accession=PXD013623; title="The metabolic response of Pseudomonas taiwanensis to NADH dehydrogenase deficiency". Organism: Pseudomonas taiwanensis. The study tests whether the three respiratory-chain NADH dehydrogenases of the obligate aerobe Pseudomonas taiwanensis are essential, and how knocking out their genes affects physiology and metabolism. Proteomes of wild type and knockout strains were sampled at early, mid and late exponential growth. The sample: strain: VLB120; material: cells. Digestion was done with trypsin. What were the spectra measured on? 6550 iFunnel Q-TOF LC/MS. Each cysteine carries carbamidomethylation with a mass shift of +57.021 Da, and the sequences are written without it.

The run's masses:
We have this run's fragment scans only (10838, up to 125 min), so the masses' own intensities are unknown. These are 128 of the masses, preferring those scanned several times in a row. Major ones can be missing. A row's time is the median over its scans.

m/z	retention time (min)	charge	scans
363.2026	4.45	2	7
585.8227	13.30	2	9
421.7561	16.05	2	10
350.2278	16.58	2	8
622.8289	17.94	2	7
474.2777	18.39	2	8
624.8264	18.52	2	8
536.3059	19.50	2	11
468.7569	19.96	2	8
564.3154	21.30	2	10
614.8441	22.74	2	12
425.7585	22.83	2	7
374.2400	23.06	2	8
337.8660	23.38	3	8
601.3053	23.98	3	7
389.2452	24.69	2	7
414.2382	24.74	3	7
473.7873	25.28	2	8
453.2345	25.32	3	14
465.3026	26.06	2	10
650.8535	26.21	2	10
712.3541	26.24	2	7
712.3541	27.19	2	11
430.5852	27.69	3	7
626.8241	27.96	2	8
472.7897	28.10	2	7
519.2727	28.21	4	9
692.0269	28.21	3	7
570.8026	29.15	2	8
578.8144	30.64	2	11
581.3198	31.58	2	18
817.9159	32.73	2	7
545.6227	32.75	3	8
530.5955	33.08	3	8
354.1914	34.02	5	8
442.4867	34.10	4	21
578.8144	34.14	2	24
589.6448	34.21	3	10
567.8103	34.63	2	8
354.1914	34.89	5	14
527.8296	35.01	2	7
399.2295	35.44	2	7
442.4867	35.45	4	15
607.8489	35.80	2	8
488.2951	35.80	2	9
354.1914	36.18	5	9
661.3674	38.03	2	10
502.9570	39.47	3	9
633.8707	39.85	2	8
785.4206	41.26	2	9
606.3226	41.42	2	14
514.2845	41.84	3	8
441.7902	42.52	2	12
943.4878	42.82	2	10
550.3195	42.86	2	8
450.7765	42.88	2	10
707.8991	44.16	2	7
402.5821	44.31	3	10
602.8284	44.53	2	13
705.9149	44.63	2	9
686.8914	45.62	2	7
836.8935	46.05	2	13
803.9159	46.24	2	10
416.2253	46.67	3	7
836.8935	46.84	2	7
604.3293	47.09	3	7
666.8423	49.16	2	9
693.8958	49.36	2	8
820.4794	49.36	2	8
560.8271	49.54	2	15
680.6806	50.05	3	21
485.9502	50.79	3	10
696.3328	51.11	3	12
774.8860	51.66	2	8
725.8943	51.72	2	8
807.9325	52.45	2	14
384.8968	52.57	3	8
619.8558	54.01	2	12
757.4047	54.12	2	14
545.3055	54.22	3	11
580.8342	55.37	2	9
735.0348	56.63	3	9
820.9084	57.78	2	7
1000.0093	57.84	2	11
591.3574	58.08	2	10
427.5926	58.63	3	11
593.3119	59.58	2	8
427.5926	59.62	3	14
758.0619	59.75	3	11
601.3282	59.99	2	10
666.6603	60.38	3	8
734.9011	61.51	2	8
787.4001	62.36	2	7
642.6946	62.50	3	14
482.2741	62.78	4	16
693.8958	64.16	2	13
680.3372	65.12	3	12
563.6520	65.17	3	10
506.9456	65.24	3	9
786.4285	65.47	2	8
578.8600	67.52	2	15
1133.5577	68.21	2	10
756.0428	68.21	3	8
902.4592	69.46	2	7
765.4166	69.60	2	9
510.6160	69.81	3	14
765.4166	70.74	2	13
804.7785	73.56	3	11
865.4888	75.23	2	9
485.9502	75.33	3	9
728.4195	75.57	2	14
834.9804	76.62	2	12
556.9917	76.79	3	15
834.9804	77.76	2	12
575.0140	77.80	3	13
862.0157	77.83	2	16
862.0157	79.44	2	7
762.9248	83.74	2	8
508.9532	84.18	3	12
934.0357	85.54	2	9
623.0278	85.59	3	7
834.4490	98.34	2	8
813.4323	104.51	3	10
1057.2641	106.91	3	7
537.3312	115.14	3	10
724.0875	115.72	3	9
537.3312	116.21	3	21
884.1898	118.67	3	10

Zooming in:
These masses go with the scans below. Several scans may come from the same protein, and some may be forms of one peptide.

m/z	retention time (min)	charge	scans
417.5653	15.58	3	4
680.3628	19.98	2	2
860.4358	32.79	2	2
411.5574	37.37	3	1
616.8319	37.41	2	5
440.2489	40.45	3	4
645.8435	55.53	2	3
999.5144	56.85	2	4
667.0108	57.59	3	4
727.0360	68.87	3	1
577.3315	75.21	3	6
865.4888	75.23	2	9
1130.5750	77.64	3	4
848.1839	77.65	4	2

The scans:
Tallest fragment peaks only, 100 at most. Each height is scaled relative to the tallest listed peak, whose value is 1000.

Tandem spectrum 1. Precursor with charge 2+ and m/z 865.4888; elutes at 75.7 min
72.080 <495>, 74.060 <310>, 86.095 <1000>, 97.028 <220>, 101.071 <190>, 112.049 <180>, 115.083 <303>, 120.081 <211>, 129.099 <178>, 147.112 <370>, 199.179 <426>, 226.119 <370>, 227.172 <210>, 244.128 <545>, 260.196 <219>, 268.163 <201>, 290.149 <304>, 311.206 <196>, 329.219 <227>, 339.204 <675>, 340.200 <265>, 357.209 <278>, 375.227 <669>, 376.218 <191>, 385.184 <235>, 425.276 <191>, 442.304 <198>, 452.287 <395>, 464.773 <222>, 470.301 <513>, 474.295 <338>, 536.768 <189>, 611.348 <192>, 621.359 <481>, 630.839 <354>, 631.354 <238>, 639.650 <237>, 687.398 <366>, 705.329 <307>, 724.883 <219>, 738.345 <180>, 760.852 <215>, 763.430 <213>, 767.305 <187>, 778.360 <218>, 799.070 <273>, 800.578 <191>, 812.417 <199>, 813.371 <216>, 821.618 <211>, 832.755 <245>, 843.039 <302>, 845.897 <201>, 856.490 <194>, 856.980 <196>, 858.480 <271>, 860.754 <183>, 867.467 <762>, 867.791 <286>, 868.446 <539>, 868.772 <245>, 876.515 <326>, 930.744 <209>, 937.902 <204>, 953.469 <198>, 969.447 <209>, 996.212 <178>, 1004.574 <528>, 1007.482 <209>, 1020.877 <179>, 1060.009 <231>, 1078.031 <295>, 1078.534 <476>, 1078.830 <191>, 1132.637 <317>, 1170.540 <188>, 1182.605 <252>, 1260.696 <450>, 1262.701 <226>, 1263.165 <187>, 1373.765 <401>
Putative IDs:
- AATILQQQLAAFVDLK, 99%
Matched peaks: 147.112 (y1) | 260.196 (y2) | 375.227 (y3) | 474.295 (y4) | 621.359 (y5) | 763.430 (y7) | 876.515 (y8) | 1004.574 (y9) | 1132.637 (y10) | 1260.696 (y11) | 630.839 (y11++) | 1373.765 (y12) | 687.398 (y12++) | 244.128 (b3) | 357.209 (b4) | 470.301 (b5) | 226.119 (b3-H2O) | 339.204 (b4-H2O) | 452.287 (b5-H2O) | 329.219 (a4) | 442.304 (a5) | 856.490 (prec-H2O++) | 856.980 (prec-NH3++) | 290.149 (int AAF) | 385.184 (int QQQ) | 72.080 (imm. V) | 74.060 (imm. T) | 86.095 (imm. L/I) | 101.071 (imm. Q) | 120.081 (imm. F)

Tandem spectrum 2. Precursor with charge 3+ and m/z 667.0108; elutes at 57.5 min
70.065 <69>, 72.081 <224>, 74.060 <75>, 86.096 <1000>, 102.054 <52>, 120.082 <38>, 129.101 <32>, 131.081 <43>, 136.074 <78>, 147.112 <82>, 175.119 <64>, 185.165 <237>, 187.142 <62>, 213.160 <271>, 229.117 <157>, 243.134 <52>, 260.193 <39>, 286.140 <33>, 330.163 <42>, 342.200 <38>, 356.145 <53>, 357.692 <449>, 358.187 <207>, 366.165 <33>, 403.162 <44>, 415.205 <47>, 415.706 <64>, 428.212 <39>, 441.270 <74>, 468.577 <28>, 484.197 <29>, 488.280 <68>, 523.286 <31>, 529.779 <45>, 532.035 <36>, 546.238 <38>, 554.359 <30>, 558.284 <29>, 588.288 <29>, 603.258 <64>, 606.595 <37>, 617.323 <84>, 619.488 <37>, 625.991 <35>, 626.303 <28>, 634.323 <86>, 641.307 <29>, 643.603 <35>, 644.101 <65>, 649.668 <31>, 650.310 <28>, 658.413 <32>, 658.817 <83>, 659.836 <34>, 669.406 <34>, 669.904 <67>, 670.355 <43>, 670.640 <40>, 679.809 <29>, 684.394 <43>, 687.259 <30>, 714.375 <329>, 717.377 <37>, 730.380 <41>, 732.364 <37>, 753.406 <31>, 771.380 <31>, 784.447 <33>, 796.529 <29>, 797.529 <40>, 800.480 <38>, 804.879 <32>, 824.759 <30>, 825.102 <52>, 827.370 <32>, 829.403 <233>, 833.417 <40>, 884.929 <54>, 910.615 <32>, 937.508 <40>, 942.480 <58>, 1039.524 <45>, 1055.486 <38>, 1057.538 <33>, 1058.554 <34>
Putative IDs:
- LVIDLETN[Deamidated]GTLDPEEAIR, 90%
Matched peaks: 175.119 (y1) | 488.280 (y4) | 617.323 (y5) | 714.375 (y6) | 357.692 (y6++) | 829.403 (y7) | 415.205 (y7++) | 942.480 (y8) | 658.817 (y12++) | 213.160 (b2) | 441.270 (b4) | 554.359 (b5) | 784.447 (b7) | 1057.538 (b10) | 650.310 (y12-NH3++) | 884.929 (y16-H2O++) | 1039.524 (b10-H2O) | 185.165 (a2) | 229.117 (int ID) | 243.134 (int LE) | 330.163 (int TLD) | 342.200 (int IDL) | 356.145 (int PEE) | 70.065 (imm. P) | 72.081 (imm. V) | 74.060 (imm. T) | 86.096 (imm. L/I) | 102.054 (imm. E)

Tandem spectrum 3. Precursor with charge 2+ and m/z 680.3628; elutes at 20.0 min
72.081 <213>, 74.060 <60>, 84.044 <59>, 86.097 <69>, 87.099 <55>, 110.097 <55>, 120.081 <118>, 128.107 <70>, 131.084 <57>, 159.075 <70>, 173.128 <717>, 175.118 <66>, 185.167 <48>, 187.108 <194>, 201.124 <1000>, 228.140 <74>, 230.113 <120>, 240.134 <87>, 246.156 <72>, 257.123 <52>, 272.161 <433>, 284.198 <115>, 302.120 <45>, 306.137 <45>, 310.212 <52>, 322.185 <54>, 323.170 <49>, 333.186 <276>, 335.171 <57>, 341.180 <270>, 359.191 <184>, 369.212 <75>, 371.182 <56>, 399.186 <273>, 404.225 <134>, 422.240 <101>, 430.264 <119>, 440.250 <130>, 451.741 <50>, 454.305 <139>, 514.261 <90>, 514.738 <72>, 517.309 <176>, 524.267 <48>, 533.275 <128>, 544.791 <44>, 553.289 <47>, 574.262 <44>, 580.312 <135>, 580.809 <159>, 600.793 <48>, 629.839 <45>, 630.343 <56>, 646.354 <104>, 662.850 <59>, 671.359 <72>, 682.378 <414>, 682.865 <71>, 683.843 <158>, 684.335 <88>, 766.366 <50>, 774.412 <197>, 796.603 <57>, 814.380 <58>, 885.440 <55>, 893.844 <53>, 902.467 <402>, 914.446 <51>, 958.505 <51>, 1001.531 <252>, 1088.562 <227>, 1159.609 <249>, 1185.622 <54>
Putative IDs:
- TVASVQQELASAR, 99%
Matched peaks: 175.118 (y1) | 246.156 (y2) | 333.186 (y3) | 404.225 (y4) | 517.309 (y5) | 646.354 (y6) | 774.412 (y7) | 902.467 (y8) | 451.741 (y8++) | 1001.531 (y9) | 1088.562 (y10) | 544.791 (y10++) | 1159.609 (y11) | 580.312 (y11++) | 629.839 (y12++) | 201.124 (b2) | 272.161 (b3) | 359.191 (b4) | 1185.622 (b12) | 885.440 (y8-NH3) | 341.180 (b4-H2O) | 440.250 (b5-H2O) | 74.060 (a1) | 173.128 (a2) | 671.359 (prec-H2O++) | 159.075 (int AS) | 187.108 (int SV) | 230.113 (int ASA) | 257.123 (int QQ) | 72.081 (imm. V) | 84.044 (imm. E-H2O) | 86.097 (imm. L/I) | 580.809 (y11++ iso1) | 630.343 (y12++ iso1)

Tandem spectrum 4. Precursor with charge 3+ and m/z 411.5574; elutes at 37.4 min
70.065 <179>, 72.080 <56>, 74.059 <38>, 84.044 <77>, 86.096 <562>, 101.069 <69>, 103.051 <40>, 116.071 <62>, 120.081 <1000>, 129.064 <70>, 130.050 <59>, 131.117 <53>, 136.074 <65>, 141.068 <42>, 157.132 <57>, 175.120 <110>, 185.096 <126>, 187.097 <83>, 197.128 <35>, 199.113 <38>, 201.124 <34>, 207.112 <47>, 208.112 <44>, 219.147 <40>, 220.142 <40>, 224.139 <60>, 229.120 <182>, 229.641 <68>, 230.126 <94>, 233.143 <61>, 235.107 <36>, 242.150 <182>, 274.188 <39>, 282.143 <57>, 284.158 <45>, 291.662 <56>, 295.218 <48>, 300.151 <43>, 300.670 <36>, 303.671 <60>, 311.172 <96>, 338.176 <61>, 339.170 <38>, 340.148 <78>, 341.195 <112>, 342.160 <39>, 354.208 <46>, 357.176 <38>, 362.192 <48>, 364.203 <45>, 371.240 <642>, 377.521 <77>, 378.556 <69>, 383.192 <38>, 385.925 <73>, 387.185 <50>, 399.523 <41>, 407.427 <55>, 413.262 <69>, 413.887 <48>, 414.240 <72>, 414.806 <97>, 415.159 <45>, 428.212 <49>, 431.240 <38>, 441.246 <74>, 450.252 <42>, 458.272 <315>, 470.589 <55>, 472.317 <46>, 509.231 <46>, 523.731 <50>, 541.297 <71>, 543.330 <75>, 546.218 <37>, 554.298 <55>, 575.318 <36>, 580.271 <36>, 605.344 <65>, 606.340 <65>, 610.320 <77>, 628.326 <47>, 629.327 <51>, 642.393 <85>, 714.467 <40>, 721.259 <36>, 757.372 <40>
Putative IDs:
- LQLDASFSPVR, 99%
Matched peaks: 175.120 (y1) | 274.188 (y2) | 371.240 (y3) | 458.272 (y4) | 229.641 (y4++) | 605.344 (y5) | 242.150 (b2) | 541.297 (b5) | 628.326 (b6) | 354.208 (y3-NH3) | 441.246 (y4-NH3) | 338.176 (y6-NH3++) | 224.139 (b2-H2O) | 610.320 (b6-H2O) | 197.128 (int PV) | 201.124 (int LD-CO) | 207.112 (int SF-CO) | 229.120 (int LD) | 235.107 (int SF) | 284.158 (int SPV) | 357.176 (int QLD) | 387.185 (int LDAS) | 428.212 (int QLDA) | 70.065 (imm. P) | 72.080 (imm. V) | 84.044 (imm. Q-NH3) | 86.096 (imm. L/I) | 120.081 (imm. F)

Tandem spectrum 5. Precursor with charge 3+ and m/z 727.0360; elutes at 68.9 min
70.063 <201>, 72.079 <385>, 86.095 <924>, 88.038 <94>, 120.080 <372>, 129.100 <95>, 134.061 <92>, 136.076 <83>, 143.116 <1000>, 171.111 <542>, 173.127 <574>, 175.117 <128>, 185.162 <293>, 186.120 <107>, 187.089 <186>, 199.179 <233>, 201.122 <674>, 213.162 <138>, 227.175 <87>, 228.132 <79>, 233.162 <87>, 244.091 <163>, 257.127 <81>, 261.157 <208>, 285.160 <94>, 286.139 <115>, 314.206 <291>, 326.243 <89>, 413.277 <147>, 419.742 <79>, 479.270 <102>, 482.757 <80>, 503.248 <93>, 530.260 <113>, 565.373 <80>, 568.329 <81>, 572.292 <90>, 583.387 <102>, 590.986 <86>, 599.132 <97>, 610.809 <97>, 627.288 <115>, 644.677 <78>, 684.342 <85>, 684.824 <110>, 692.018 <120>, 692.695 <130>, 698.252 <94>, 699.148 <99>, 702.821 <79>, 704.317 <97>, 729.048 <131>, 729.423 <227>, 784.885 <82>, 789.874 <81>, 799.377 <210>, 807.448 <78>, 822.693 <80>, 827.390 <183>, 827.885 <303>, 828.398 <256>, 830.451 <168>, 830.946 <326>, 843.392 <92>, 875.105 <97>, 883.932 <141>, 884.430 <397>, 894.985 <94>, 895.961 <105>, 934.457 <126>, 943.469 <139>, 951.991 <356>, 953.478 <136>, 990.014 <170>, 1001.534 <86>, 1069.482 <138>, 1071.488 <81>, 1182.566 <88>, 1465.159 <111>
Putative IDs:
- TVLVLGDIGELGQWAEEGHR, 99%
Matched peaks: 175.117 (y1) | 627.288 (y5) | 1069.482 (y9) | 1182.566 (y10) | 684.824 (y12++) | 827.390 (y15++) | 883.932 (y16++) | 990.014 (y18++) | 201.122 (b2) | 314.206 (b3) | 413.277 (b4) | 583.387 (b6) | 789.874 (y14-H2O++) | 565.373 (b6-H2O) | 173.127 (a2) | 286.139 (int LGD) | 326.243 (int LVL) | 72.079 (imm. V) | 86.095 (imm. L/I) | 827.885 (y15++ iso1)

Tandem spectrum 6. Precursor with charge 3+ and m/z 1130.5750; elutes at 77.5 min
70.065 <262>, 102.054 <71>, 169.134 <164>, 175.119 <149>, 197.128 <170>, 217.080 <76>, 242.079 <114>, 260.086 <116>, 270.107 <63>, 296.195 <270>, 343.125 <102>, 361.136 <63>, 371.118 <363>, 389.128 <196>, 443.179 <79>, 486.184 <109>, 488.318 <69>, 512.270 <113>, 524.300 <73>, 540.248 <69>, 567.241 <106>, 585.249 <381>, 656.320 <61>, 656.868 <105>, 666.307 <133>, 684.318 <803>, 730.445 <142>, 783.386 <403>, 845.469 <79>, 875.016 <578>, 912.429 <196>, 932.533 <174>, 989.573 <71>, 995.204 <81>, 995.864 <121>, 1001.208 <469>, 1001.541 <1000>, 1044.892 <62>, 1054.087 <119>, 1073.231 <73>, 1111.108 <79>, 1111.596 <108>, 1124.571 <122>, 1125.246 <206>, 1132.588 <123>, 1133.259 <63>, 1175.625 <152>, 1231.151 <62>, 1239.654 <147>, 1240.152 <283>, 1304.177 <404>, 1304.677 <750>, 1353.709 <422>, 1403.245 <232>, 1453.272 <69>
Putative IDs:
- GDSEPVVVEQEDEIDPILLRPVDDLELTVR, 99%
Matched peaks: 175.119 (y1) | 488.318 (y4) | 730.445 (y6) | 845.469 (y7) | 656.868 (y11++) | 875.016 (y15++) | 932.533 (y16++) | 1111.108 (y19++) | 1175.625 (y20++) | 1239.654 (y21++) | 1304.177 (y22++) | 1353.709 (y23++) | 1403.245 (y24++) | 1073.231 (y28+++) | 260.086 (b3) | 389.128 (b4) | 486.184 (b5) | 585.249 (b6) | 684.318 (b7) | 783.386 (b8) | 912.429 (b9) | 1231.151 (y21-NH3++) | 242.079 (b3-H2O) | 371.118 (b4-H2O) | 567.241 (b6-H2O) | 666.307 (b7-H2O) | 361.136 (a4) | 656.320 (a7) | 1124.571 (prec-H2O+++) | 169.134 (int PV-CO) | 197.128 (int PV) | 217.080 (int SE) | 296.195 (int PVV) | 70.065 (imm. P) | 102.054 (imm. E) | 1240.152 (y21++ iso1) | 1304.677 (y22++ iso1)

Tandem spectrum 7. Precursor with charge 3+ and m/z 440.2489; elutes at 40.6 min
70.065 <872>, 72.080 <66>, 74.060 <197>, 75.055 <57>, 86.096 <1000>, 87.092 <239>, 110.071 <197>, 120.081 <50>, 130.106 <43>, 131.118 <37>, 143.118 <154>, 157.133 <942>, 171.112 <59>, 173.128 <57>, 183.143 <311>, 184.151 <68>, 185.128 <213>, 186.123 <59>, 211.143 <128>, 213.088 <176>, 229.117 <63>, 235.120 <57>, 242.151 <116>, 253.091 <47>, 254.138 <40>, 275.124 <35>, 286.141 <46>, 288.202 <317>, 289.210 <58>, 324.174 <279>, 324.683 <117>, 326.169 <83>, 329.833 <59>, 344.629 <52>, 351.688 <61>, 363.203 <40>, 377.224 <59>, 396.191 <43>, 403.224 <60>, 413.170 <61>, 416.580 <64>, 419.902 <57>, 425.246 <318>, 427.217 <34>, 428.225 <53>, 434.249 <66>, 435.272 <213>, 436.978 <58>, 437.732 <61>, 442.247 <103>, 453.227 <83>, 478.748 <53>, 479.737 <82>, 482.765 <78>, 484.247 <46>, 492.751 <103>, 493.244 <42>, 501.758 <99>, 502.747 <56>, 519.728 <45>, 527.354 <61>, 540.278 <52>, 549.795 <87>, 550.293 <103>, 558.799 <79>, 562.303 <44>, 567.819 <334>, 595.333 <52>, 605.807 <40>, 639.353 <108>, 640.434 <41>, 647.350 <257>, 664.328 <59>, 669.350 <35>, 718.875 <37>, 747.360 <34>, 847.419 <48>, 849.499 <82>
Putative IDs:
- AIGLDPLVHDIR, 99%
Matched peaks: 288.202 (y2) | 403.224 (y3) | 540.278 (y4) | 639.353 (y5) | 849.499 (y7) | 425.246 (y7++) | 482.765 (y8++) | 567.819 (y10++) | 185.128 (b2) | 242.151 (b3) | 157.133 (a2) | 434.249 (prec-H2O+++) | 143.118 (int IG-CO) | 171.112 (int IG) | 211.143 (int PL) | 213.088 (int DP) | 229.117 (int LD) | 253.091 (int HD) | 286.141 (int GLD) | 326.169 (int LDP) | 70.065 (imm. P) | 72.080 (imm. V) | 86.096 (imm. L/I) | 110.071 (imm. H)

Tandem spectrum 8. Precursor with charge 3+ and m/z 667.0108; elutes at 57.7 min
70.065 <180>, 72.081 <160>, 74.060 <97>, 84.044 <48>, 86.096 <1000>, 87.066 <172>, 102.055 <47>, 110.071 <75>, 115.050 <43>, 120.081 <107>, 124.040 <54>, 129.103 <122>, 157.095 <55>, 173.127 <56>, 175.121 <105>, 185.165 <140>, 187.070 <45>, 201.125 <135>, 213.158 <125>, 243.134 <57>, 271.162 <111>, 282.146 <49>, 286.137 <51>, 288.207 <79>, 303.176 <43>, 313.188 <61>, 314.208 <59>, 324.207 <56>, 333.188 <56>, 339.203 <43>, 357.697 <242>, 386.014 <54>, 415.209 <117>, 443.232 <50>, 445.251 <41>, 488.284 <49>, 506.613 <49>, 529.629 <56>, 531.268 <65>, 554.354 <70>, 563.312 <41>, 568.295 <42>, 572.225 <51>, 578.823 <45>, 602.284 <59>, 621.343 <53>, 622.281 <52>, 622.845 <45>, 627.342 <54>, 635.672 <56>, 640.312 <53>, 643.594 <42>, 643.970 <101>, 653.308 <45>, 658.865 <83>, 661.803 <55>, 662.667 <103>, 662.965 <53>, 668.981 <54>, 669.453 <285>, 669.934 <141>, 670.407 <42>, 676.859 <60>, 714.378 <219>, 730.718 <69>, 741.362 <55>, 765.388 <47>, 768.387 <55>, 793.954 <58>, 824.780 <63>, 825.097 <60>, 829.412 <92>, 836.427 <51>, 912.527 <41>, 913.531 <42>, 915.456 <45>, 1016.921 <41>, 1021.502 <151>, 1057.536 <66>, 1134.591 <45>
Same precursor as scan 2 and at about the same time. The peaks in common include that scan's b5, b10, y1, y4, y6, y6++, y7 and y7++.
Putative IDs:
- LVIDLETN[Deamidated]GTLDPEEAIR, 70%
Matched peaks: 175.121 (y1) | 288.207 (y2) | 488.284 (y4) | 714.378 (y6) | 357.697 (y6++) | 829.412 (y7) | 415.209 (y7++) | 213.158 (b2) | 554.354 (b5) | 1057.536 (b10) | 185.165 (a2) | 70.065 (imm. P) | 72.081 (imm. V) | 74.060 (imm. T) | 84.044 (imm. E-H2O) | 86.096 (imm. L/I) | 102.055 (imm. E)

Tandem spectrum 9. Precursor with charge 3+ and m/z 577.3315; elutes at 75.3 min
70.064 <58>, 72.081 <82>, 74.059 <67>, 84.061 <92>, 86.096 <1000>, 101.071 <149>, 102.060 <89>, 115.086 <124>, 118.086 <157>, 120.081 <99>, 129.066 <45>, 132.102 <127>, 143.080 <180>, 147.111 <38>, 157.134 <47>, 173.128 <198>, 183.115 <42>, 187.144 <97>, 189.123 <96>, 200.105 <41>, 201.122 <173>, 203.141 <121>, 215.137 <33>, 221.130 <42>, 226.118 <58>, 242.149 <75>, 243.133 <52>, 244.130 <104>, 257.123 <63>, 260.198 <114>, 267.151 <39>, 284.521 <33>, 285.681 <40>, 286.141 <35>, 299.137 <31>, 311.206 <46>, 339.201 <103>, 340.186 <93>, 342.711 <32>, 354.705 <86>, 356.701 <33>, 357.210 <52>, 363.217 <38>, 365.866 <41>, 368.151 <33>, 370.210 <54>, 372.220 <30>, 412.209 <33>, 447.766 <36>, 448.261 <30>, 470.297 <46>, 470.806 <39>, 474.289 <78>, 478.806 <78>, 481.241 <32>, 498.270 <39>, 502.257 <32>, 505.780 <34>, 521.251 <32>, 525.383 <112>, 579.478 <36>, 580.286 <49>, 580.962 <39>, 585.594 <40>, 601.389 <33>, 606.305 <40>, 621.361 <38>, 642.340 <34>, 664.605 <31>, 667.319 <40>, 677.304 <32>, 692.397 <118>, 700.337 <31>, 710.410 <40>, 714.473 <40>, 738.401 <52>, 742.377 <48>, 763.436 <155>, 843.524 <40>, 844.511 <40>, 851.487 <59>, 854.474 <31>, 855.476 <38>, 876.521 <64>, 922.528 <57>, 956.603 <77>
Same neutral mass as scan 1, in a different charge state and at about the same time. The peaks in common include that scan's b4, b5, y1, y2, y4, y5, y7 and y8.
Putative IDs:
- AATILQQQLAAFVDLK, 99%
Matched peaks: 147.111 (y1) | 74.059 (y1++) | 260.198 (y2) | 474.289 (y4) | 621.361 (y5) | 692.397 (y6) | 763.436 (y7) | 876.521 (y8) | 143.080 (b2) | 244.130 (b3) | 357.210 (b4) | 470.297 (b5) | 854.474 (b8) | 226.118 (b3-H2O) | 339.201 (b4-H2O) | 115.086 (a2) | 370.210 (int LQQ) | 498.270 (int LQQQ) | 72.081 (imm. V) | 86.096 (imm. L/I) | 101.071 (imm. Q) | 120.081 (imm. F)

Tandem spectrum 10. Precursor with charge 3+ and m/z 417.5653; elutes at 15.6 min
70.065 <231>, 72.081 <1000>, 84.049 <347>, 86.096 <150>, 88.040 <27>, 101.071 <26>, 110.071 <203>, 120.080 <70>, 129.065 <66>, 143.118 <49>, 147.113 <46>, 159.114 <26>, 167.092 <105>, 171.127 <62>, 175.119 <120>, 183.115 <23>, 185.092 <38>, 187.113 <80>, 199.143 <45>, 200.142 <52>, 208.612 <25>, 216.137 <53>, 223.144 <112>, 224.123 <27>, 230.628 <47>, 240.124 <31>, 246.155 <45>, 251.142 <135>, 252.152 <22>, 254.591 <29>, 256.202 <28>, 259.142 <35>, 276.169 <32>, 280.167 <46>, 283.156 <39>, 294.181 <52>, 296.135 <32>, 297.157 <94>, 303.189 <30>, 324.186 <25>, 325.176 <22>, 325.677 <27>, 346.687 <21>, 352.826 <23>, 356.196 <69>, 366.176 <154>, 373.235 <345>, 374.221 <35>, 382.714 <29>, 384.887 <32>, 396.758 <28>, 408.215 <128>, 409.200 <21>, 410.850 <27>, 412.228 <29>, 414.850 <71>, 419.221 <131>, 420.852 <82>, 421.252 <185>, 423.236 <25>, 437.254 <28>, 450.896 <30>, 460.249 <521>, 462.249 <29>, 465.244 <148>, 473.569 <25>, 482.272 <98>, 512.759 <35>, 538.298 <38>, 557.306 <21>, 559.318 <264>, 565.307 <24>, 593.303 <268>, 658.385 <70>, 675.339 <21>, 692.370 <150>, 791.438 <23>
Putative IDs:
- HIDVQVVSPTR, 99%
Matched peaks: 175.119 (y1) | 276.169 (y2) | 187.113 (y3++) | 460.249 (y4) | 230.628 (y4++) | 559.318 (y5) | 280.167 (y5++) | 658.385 (y6) | 366.176 (b3) | 465.244 (b4) | 593.303 (b5) | 297.157 (b5++) | 692.370 (b6) | 346.687 (b6++) | 791.438 (b7) | 259.142 (y2-NH3) | 356.196 (y3-NH3) | 224.123 (b4-H2O++) | 675.339 (b6-NH3) | 565.307 (a5) | 185.092 (int SP) | 199.143 (int VV) | 70.065 (imm. P) | 72.081 (imm. V) | 86.096 (imm. L/I) | 88.040 (imm. D) | 101.071 (imm. Q) | 110.071 (imm. H)

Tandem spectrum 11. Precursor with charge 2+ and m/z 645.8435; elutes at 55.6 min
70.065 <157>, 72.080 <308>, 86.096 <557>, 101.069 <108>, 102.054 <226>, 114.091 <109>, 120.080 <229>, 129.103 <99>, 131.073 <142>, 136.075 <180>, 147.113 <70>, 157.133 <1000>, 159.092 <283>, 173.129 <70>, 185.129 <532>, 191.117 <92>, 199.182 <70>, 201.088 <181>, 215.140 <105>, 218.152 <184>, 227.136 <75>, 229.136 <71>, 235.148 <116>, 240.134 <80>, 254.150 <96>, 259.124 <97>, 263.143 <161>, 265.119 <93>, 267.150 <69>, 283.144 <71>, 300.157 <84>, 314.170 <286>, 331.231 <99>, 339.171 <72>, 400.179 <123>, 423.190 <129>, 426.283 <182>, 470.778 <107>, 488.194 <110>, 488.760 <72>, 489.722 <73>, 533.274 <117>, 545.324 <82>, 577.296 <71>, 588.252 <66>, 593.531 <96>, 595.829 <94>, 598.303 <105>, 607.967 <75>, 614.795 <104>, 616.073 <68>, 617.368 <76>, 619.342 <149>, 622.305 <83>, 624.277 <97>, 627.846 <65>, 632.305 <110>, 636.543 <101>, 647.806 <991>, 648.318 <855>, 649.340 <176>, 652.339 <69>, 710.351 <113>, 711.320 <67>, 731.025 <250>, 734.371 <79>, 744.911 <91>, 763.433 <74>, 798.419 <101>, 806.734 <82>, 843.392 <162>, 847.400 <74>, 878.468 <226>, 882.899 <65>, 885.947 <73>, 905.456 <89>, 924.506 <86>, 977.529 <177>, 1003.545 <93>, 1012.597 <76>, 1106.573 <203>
Putative IDs:
- AIEVDFADVLAK, 99%
Matched peaks: 147.113 (y1) | 218.152 (y2) | 331.231 (y3) | 545.324 (y5) | 763.433 (y7) | 878.468 (y8) | 977.529 (y9) | 1106.573 (y10) | 185.129 (b2) | 314.170 (b3) | 129.103 (y1-H2O) | 843.392 (b8-H2O) | 157.133 (a2) | 72.080 (imm. V) | 86.096 (imm. L/I) | 102.054 (imm. E) | 120.080 (imm. F)

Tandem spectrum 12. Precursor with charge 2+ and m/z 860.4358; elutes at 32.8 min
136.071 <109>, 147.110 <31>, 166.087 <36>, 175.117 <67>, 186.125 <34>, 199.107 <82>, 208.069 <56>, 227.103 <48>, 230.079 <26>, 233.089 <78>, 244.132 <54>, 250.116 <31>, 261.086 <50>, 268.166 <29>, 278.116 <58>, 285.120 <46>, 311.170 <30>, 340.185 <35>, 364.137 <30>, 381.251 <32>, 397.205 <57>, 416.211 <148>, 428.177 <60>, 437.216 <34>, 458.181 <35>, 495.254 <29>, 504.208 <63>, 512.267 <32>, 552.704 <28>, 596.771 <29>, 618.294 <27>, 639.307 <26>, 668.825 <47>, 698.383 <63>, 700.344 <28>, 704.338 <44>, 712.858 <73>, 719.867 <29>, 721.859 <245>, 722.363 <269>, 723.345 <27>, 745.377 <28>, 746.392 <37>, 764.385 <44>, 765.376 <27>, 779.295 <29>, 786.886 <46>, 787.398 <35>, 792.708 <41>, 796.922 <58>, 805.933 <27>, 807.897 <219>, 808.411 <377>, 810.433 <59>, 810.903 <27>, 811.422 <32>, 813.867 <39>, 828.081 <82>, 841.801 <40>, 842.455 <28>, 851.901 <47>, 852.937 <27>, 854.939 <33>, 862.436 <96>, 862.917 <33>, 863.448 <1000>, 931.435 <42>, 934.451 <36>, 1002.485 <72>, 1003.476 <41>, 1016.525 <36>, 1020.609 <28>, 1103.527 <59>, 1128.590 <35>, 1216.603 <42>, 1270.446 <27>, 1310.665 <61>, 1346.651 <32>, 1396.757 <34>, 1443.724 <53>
Putative IDs: unidentified

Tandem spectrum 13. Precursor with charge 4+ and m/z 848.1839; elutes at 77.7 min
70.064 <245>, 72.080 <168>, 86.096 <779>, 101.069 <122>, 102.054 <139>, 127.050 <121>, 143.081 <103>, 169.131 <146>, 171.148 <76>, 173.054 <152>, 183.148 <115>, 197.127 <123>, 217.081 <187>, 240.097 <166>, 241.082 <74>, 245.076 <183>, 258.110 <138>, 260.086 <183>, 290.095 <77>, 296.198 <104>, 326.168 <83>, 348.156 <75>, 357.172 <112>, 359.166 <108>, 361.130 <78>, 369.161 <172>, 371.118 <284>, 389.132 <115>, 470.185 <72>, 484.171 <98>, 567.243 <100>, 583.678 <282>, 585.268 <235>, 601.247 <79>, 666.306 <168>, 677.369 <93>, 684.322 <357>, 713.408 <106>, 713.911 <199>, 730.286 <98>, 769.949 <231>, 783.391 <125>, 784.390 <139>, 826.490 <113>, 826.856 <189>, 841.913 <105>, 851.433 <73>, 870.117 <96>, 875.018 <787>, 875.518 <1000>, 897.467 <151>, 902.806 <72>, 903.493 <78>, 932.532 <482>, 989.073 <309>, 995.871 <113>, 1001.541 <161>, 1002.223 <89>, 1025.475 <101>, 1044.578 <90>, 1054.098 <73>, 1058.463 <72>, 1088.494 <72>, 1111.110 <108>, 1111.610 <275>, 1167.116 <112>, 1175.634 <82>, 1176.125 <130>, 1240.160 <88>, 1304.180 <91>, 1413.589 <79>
The same neutral mass as scan 6, at another charge and at about the same time. Shared peaks include scan 6's b4, b7, b8, y15++, y16++, y19++, y20++ and y22++.
Putative IDs:
- GDSEPVVVEQEDEIDPILLRPVDDLELTVR, 90%
Matched peaks: 713.408 (y12++) | 769.949 (y13++) | 826.490 (y14++) | 875.018 (y15++) | 583.678 (y15+++) | 932.532 (y16++) | 989.073 (y17++) | 1111.110 (y19++) | 1175.634 (y20++) | 1304.180 (y22++) | 902.806 (y23+++) | 173.054 (b2) | 260.086 (b3) | 389.132 (b4) | 684.322 (b7) | 783.391 (b8) | 1413.589 (b13) | 1044.578 (y18-H2O++) | 1167.116 (y20-NH3++) | 371.118 (b4-H2O) | 567.243 (b6-H2O) | 666.306 (b7-H2O) | 197.127 (int PV) | 217.081 (int SE) | 240.097 (int EQ-H2O) | 245.076 (int ED) | 258.110 (int EQ) | 296.198 (int PVV) | 326.168 (int EPV) | 70.064 (imm. P) | 72.080 (imm. V) | 86.096 (imm. L/I) | 102.054 (imm. E) | 875.518 (y15++ iso1) | 1111.610 (y19++ iso1) | 1176.125 (y20++ iso1)

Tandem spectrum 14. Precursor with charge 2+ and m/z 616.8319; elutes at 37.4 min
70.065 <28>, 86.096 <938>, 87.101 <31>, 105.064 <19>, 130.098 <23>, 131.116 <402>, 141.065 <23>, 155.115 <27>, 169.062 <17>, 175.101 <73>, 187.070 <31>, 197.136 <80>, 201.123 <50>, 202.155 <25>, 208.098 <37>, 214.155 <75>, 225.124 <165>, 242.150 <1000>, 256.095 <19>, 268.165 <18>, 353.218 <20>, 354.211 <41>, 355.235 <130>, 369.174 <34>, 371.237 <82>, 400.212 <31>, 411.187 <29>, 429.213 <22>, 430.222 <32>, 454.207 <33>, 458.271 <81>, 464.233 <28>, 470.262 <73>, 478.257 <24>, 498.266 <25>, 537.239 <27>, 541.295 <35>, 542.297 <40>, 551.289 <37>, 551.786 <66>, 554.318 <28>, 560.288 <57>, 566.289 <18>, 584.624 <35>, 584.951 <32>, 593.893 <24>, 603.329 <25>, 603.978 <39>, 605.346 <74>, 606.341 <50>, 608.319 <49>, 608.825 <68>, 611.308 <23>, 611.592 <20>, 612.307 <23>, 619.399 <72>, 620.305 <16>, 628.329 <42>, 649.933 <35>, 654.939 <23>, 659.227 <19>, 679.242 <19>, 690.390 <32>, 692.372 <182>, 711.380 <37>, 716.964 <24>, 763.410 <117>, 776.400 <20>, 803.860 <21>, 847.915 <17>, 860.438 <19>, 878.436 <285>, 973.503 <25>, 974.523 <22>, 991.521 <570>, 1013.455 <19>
Same neutral mass as scan 4, at another charge and at about the same time. Recurring here: scan 4's b2, b5, b6, y3, y4 and y5.
Putative IDs:
- LQLDASFSPVR, 99%
Matched peaks: 371.237 (y3) | 458.271 (y4) | 605.346 (y5) | 692.372 (y6) | 763.410 (y7) | 878.436 (y8) | 991.521 (y9) | 560.288 (y10++) | 242.150 (b2) | 355.235 (b3) | 470.262 (b4) | 541.295 (b5) | 628.329 (b6) | 354.211 (y3-NH3) | 973.503 (y9-H2O) | 551.289 (y10-H2O++) | 551.786 (y10-NH3++) | 225.124 (b2-NH3) | 611.308 (b6-NH3) | 214.155 (a2) | 608.319 (prec-NH3++) | 187.070 (int DA) | 70.065 (imm. P) | 86.096 (imm. L/I) | 87.101 (imm. L/I iso1) | 608.825 (prec-NH3++ iso1)

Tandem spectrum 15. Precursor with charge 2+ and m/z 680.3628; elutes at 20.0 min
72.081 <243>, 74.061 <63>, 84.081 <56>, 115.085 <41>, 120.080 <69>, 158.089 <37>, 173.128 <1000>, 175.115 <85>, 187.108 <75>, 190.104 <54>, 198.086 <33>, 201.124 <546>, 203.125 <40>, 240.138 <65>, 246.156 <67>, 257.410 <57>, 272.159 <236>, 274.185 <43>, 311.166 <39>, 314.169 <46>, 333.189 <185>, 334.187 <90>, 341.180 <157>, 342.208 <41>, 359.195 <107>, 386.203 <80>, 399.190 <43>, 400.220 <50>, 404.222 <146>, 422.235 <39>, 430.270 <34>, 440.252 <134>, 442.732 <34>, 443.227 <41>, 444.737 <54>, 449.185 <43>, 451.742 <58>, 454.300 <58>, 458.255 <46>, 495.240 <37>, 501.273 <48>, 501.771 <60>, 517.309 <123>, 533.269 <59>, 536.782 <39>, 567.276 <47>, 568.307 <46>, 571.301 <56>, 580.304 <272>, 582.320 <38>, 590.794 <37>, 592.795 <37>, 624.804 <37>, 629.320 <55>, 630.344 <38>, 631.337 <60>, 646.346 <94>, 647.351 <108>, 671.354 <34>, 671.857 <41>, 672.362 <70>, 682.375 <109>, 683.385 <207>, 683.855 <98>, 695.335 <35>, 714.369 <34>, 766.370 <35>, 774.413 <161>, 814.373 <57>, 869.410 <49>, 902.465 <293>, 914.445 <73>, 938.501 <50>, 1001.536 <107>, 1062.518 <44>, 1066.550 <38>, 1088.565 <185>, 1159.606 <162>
Same precursor as scan 3 and at about the same time. Recurring here: that scan's y6, y7, y8, y8++, y9, y10, y11 and y11++.
Putative IDs:
- TVASVQQELASAR, 99%
Matched peaks: 175.115 (y1) | 246.156 (y2) | 333.189 (y3) | 404.222 (y4) | 517.309 (y5) | 646.346 (y6) | 774.413 (y7) | 902.465 (y8) | 451.742 (y8++) | 1001.536 (y9) | 501.273 (y9++) | 1088.565 (y10) | 1159.606 (y11) | 580.304 (y11++) | 201.124 (b2) | 272.159 (b3) | 359.195 (b4) | 458.255 (b5) | 714.369 (b7) | 629.320 (y6-NH3) | 442.732 (y8-H2O++) | 443.227 (y8-NH3++) | 571.301 (y11-H2O++) | 341.180 (b4-H2O) | 440.252 (b5-H2O) | 568.307 (b6-H2O) | 938.501 (b9-H2O) | 74.061 (a1) | 173.128 (a2) | 671.354 (prec-H2O++) | 671.857 (prec-NH3++) | 187.108 (int SV) | 314.169 (int ELA) | 386.203 (int ASVQ) | 72.081 (imm. V) | 501.771 (y9++ iso1)

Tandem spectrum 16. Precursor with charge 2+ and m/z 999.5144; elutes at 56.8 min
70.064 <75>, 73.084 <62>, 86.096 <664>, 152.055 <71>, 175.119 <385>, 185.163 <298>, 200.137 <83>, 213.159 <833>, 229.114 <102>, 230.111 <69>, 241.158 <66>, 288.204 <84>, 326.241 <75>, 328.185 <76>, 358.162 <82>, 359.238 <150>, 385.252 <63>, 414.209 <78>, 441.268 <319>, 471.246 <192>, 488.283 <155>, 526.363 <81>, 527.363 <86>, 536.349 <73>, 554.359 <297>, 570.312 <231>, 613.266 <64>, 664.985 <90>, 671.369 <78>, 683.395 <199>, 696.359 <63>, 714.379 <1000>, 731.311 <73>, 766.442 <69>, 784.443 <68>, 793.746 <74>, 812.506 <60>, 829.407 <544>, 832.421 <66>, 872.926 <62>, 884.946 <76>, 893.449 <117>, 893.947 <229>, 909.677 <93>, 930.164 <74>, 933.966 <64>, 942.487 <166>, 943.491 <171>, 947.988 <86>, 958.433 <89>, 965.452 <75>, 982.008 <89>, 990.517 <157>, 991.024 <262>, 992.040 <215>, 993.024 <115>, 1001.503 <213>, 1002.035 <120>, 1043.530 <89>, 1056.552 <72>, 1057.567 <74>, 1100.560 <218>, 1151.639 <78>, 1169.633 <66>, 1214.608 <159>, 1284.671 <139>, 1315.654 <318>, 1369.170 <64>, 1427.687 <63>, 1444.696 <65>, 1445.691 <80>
Against scan 2, this peptide measures about 1.00 Da lighter. The peaks in common include scan 2's b4, b5, b7, y1, y4, y6, y7 and y8. Moved by the same mass: that scan's b10 to 1056.552.
Putative IDs:
- LVIDLETNGTLDPEEAIR, 99%
Matched peaks: 175.119 (y1) | 288.204 (y2) | 359.238 (y3) | 488.283 (y4) | 714.379 (y6) | 829.407 (y7) | 942.487 (y8) | 1043.530 (y9) | 1100.560 (y10) | 1214.608 (y11) | 1315.654 (y12) | 1444.696 (y13) | 893.449 (y16++) | 213.159 (b2) | 326.241 (b3) | 441.268 (b4) | 554.359 (b5) | 683.395 (b6) | 784.443 (b7) | 1056.552 (b10) | 1169.633 (b11) | 1284.671 (b12) | 696.359 (y6-H2O) | 1427.687 (y13-NH3) | 884.946 (y16-NH3++) | 933.966 (y17-H2O++) | 536.349 (b5-H2O) | 766.442 (b7-H2O) | 1151.639 (b11-H2O) | 185.163 (a2) | 526.363 (a5) | 990.517 (prec-H2O++) | 991.024 (prec-NH3++) | 328.185 (int VID) | 358.162 (int DLE) | 471.246 (int IDLE) | 70.064 (imm. P) | 86.096 (imm. L/I) | 893.947 (y16++ iso1) | 943.491 (y8 iso1) | 1445.691 (y13 iso1)

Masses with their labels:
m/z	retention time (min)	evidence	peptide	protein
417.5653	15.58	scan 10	HIDVQVVSPTR	rpoA
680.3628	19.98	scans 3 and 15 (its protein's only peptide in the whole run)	TVASVQQELASAR	AAA family ATPase (A0ABR6V3X7) (rests on one peptide)
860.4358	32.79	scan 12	no label	-
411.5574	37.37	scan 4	LQLDASFSPVR	rpoA
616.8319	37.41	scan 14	LQLDASFSPVR	rpoA
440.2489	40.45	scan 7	AIGLDPLVHDIR	glyQ
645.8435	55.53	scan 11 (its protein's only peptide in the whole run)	AIEVDFADVLAK	DUF2333 family protein (A0ABR6VCS8) (rests on one peptide)
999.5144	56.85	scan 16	LVIDLETNGTLDPEEAIR	rpoA
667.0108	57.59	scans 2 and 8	LVIDLETN[Deamidated]GTLDPEEAIR	rpoA
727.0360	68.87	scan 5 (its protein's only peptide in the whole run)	TVLVLGDIGELGQWAEEGHR	murF (rests on one peptide)
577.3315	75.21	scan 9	AATILQQQLAAFVDLK	rpoA
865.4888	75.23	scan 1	AATILQQQLAAFVDLK	rpoA
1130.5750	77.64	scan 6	GDSEPVVVEQEDEIDPILLRPVDDLELTVR	rpoA
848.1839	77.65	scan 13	GDSEPVVVEQEDEIDPILLRPVDDLELTVR	rpoA

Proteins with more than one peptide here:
- Scans 1, 2, 4, 6, 9, 10, 13, 14 and 16: 5 peptides of DNA-directed RNA polymerase subunit alpha (rpoA, A0ABR6VD68). These scans cover residues 13-23, 170-180, 200-217 and 219-264 of its 333 residues. Scan 8 may belong here too.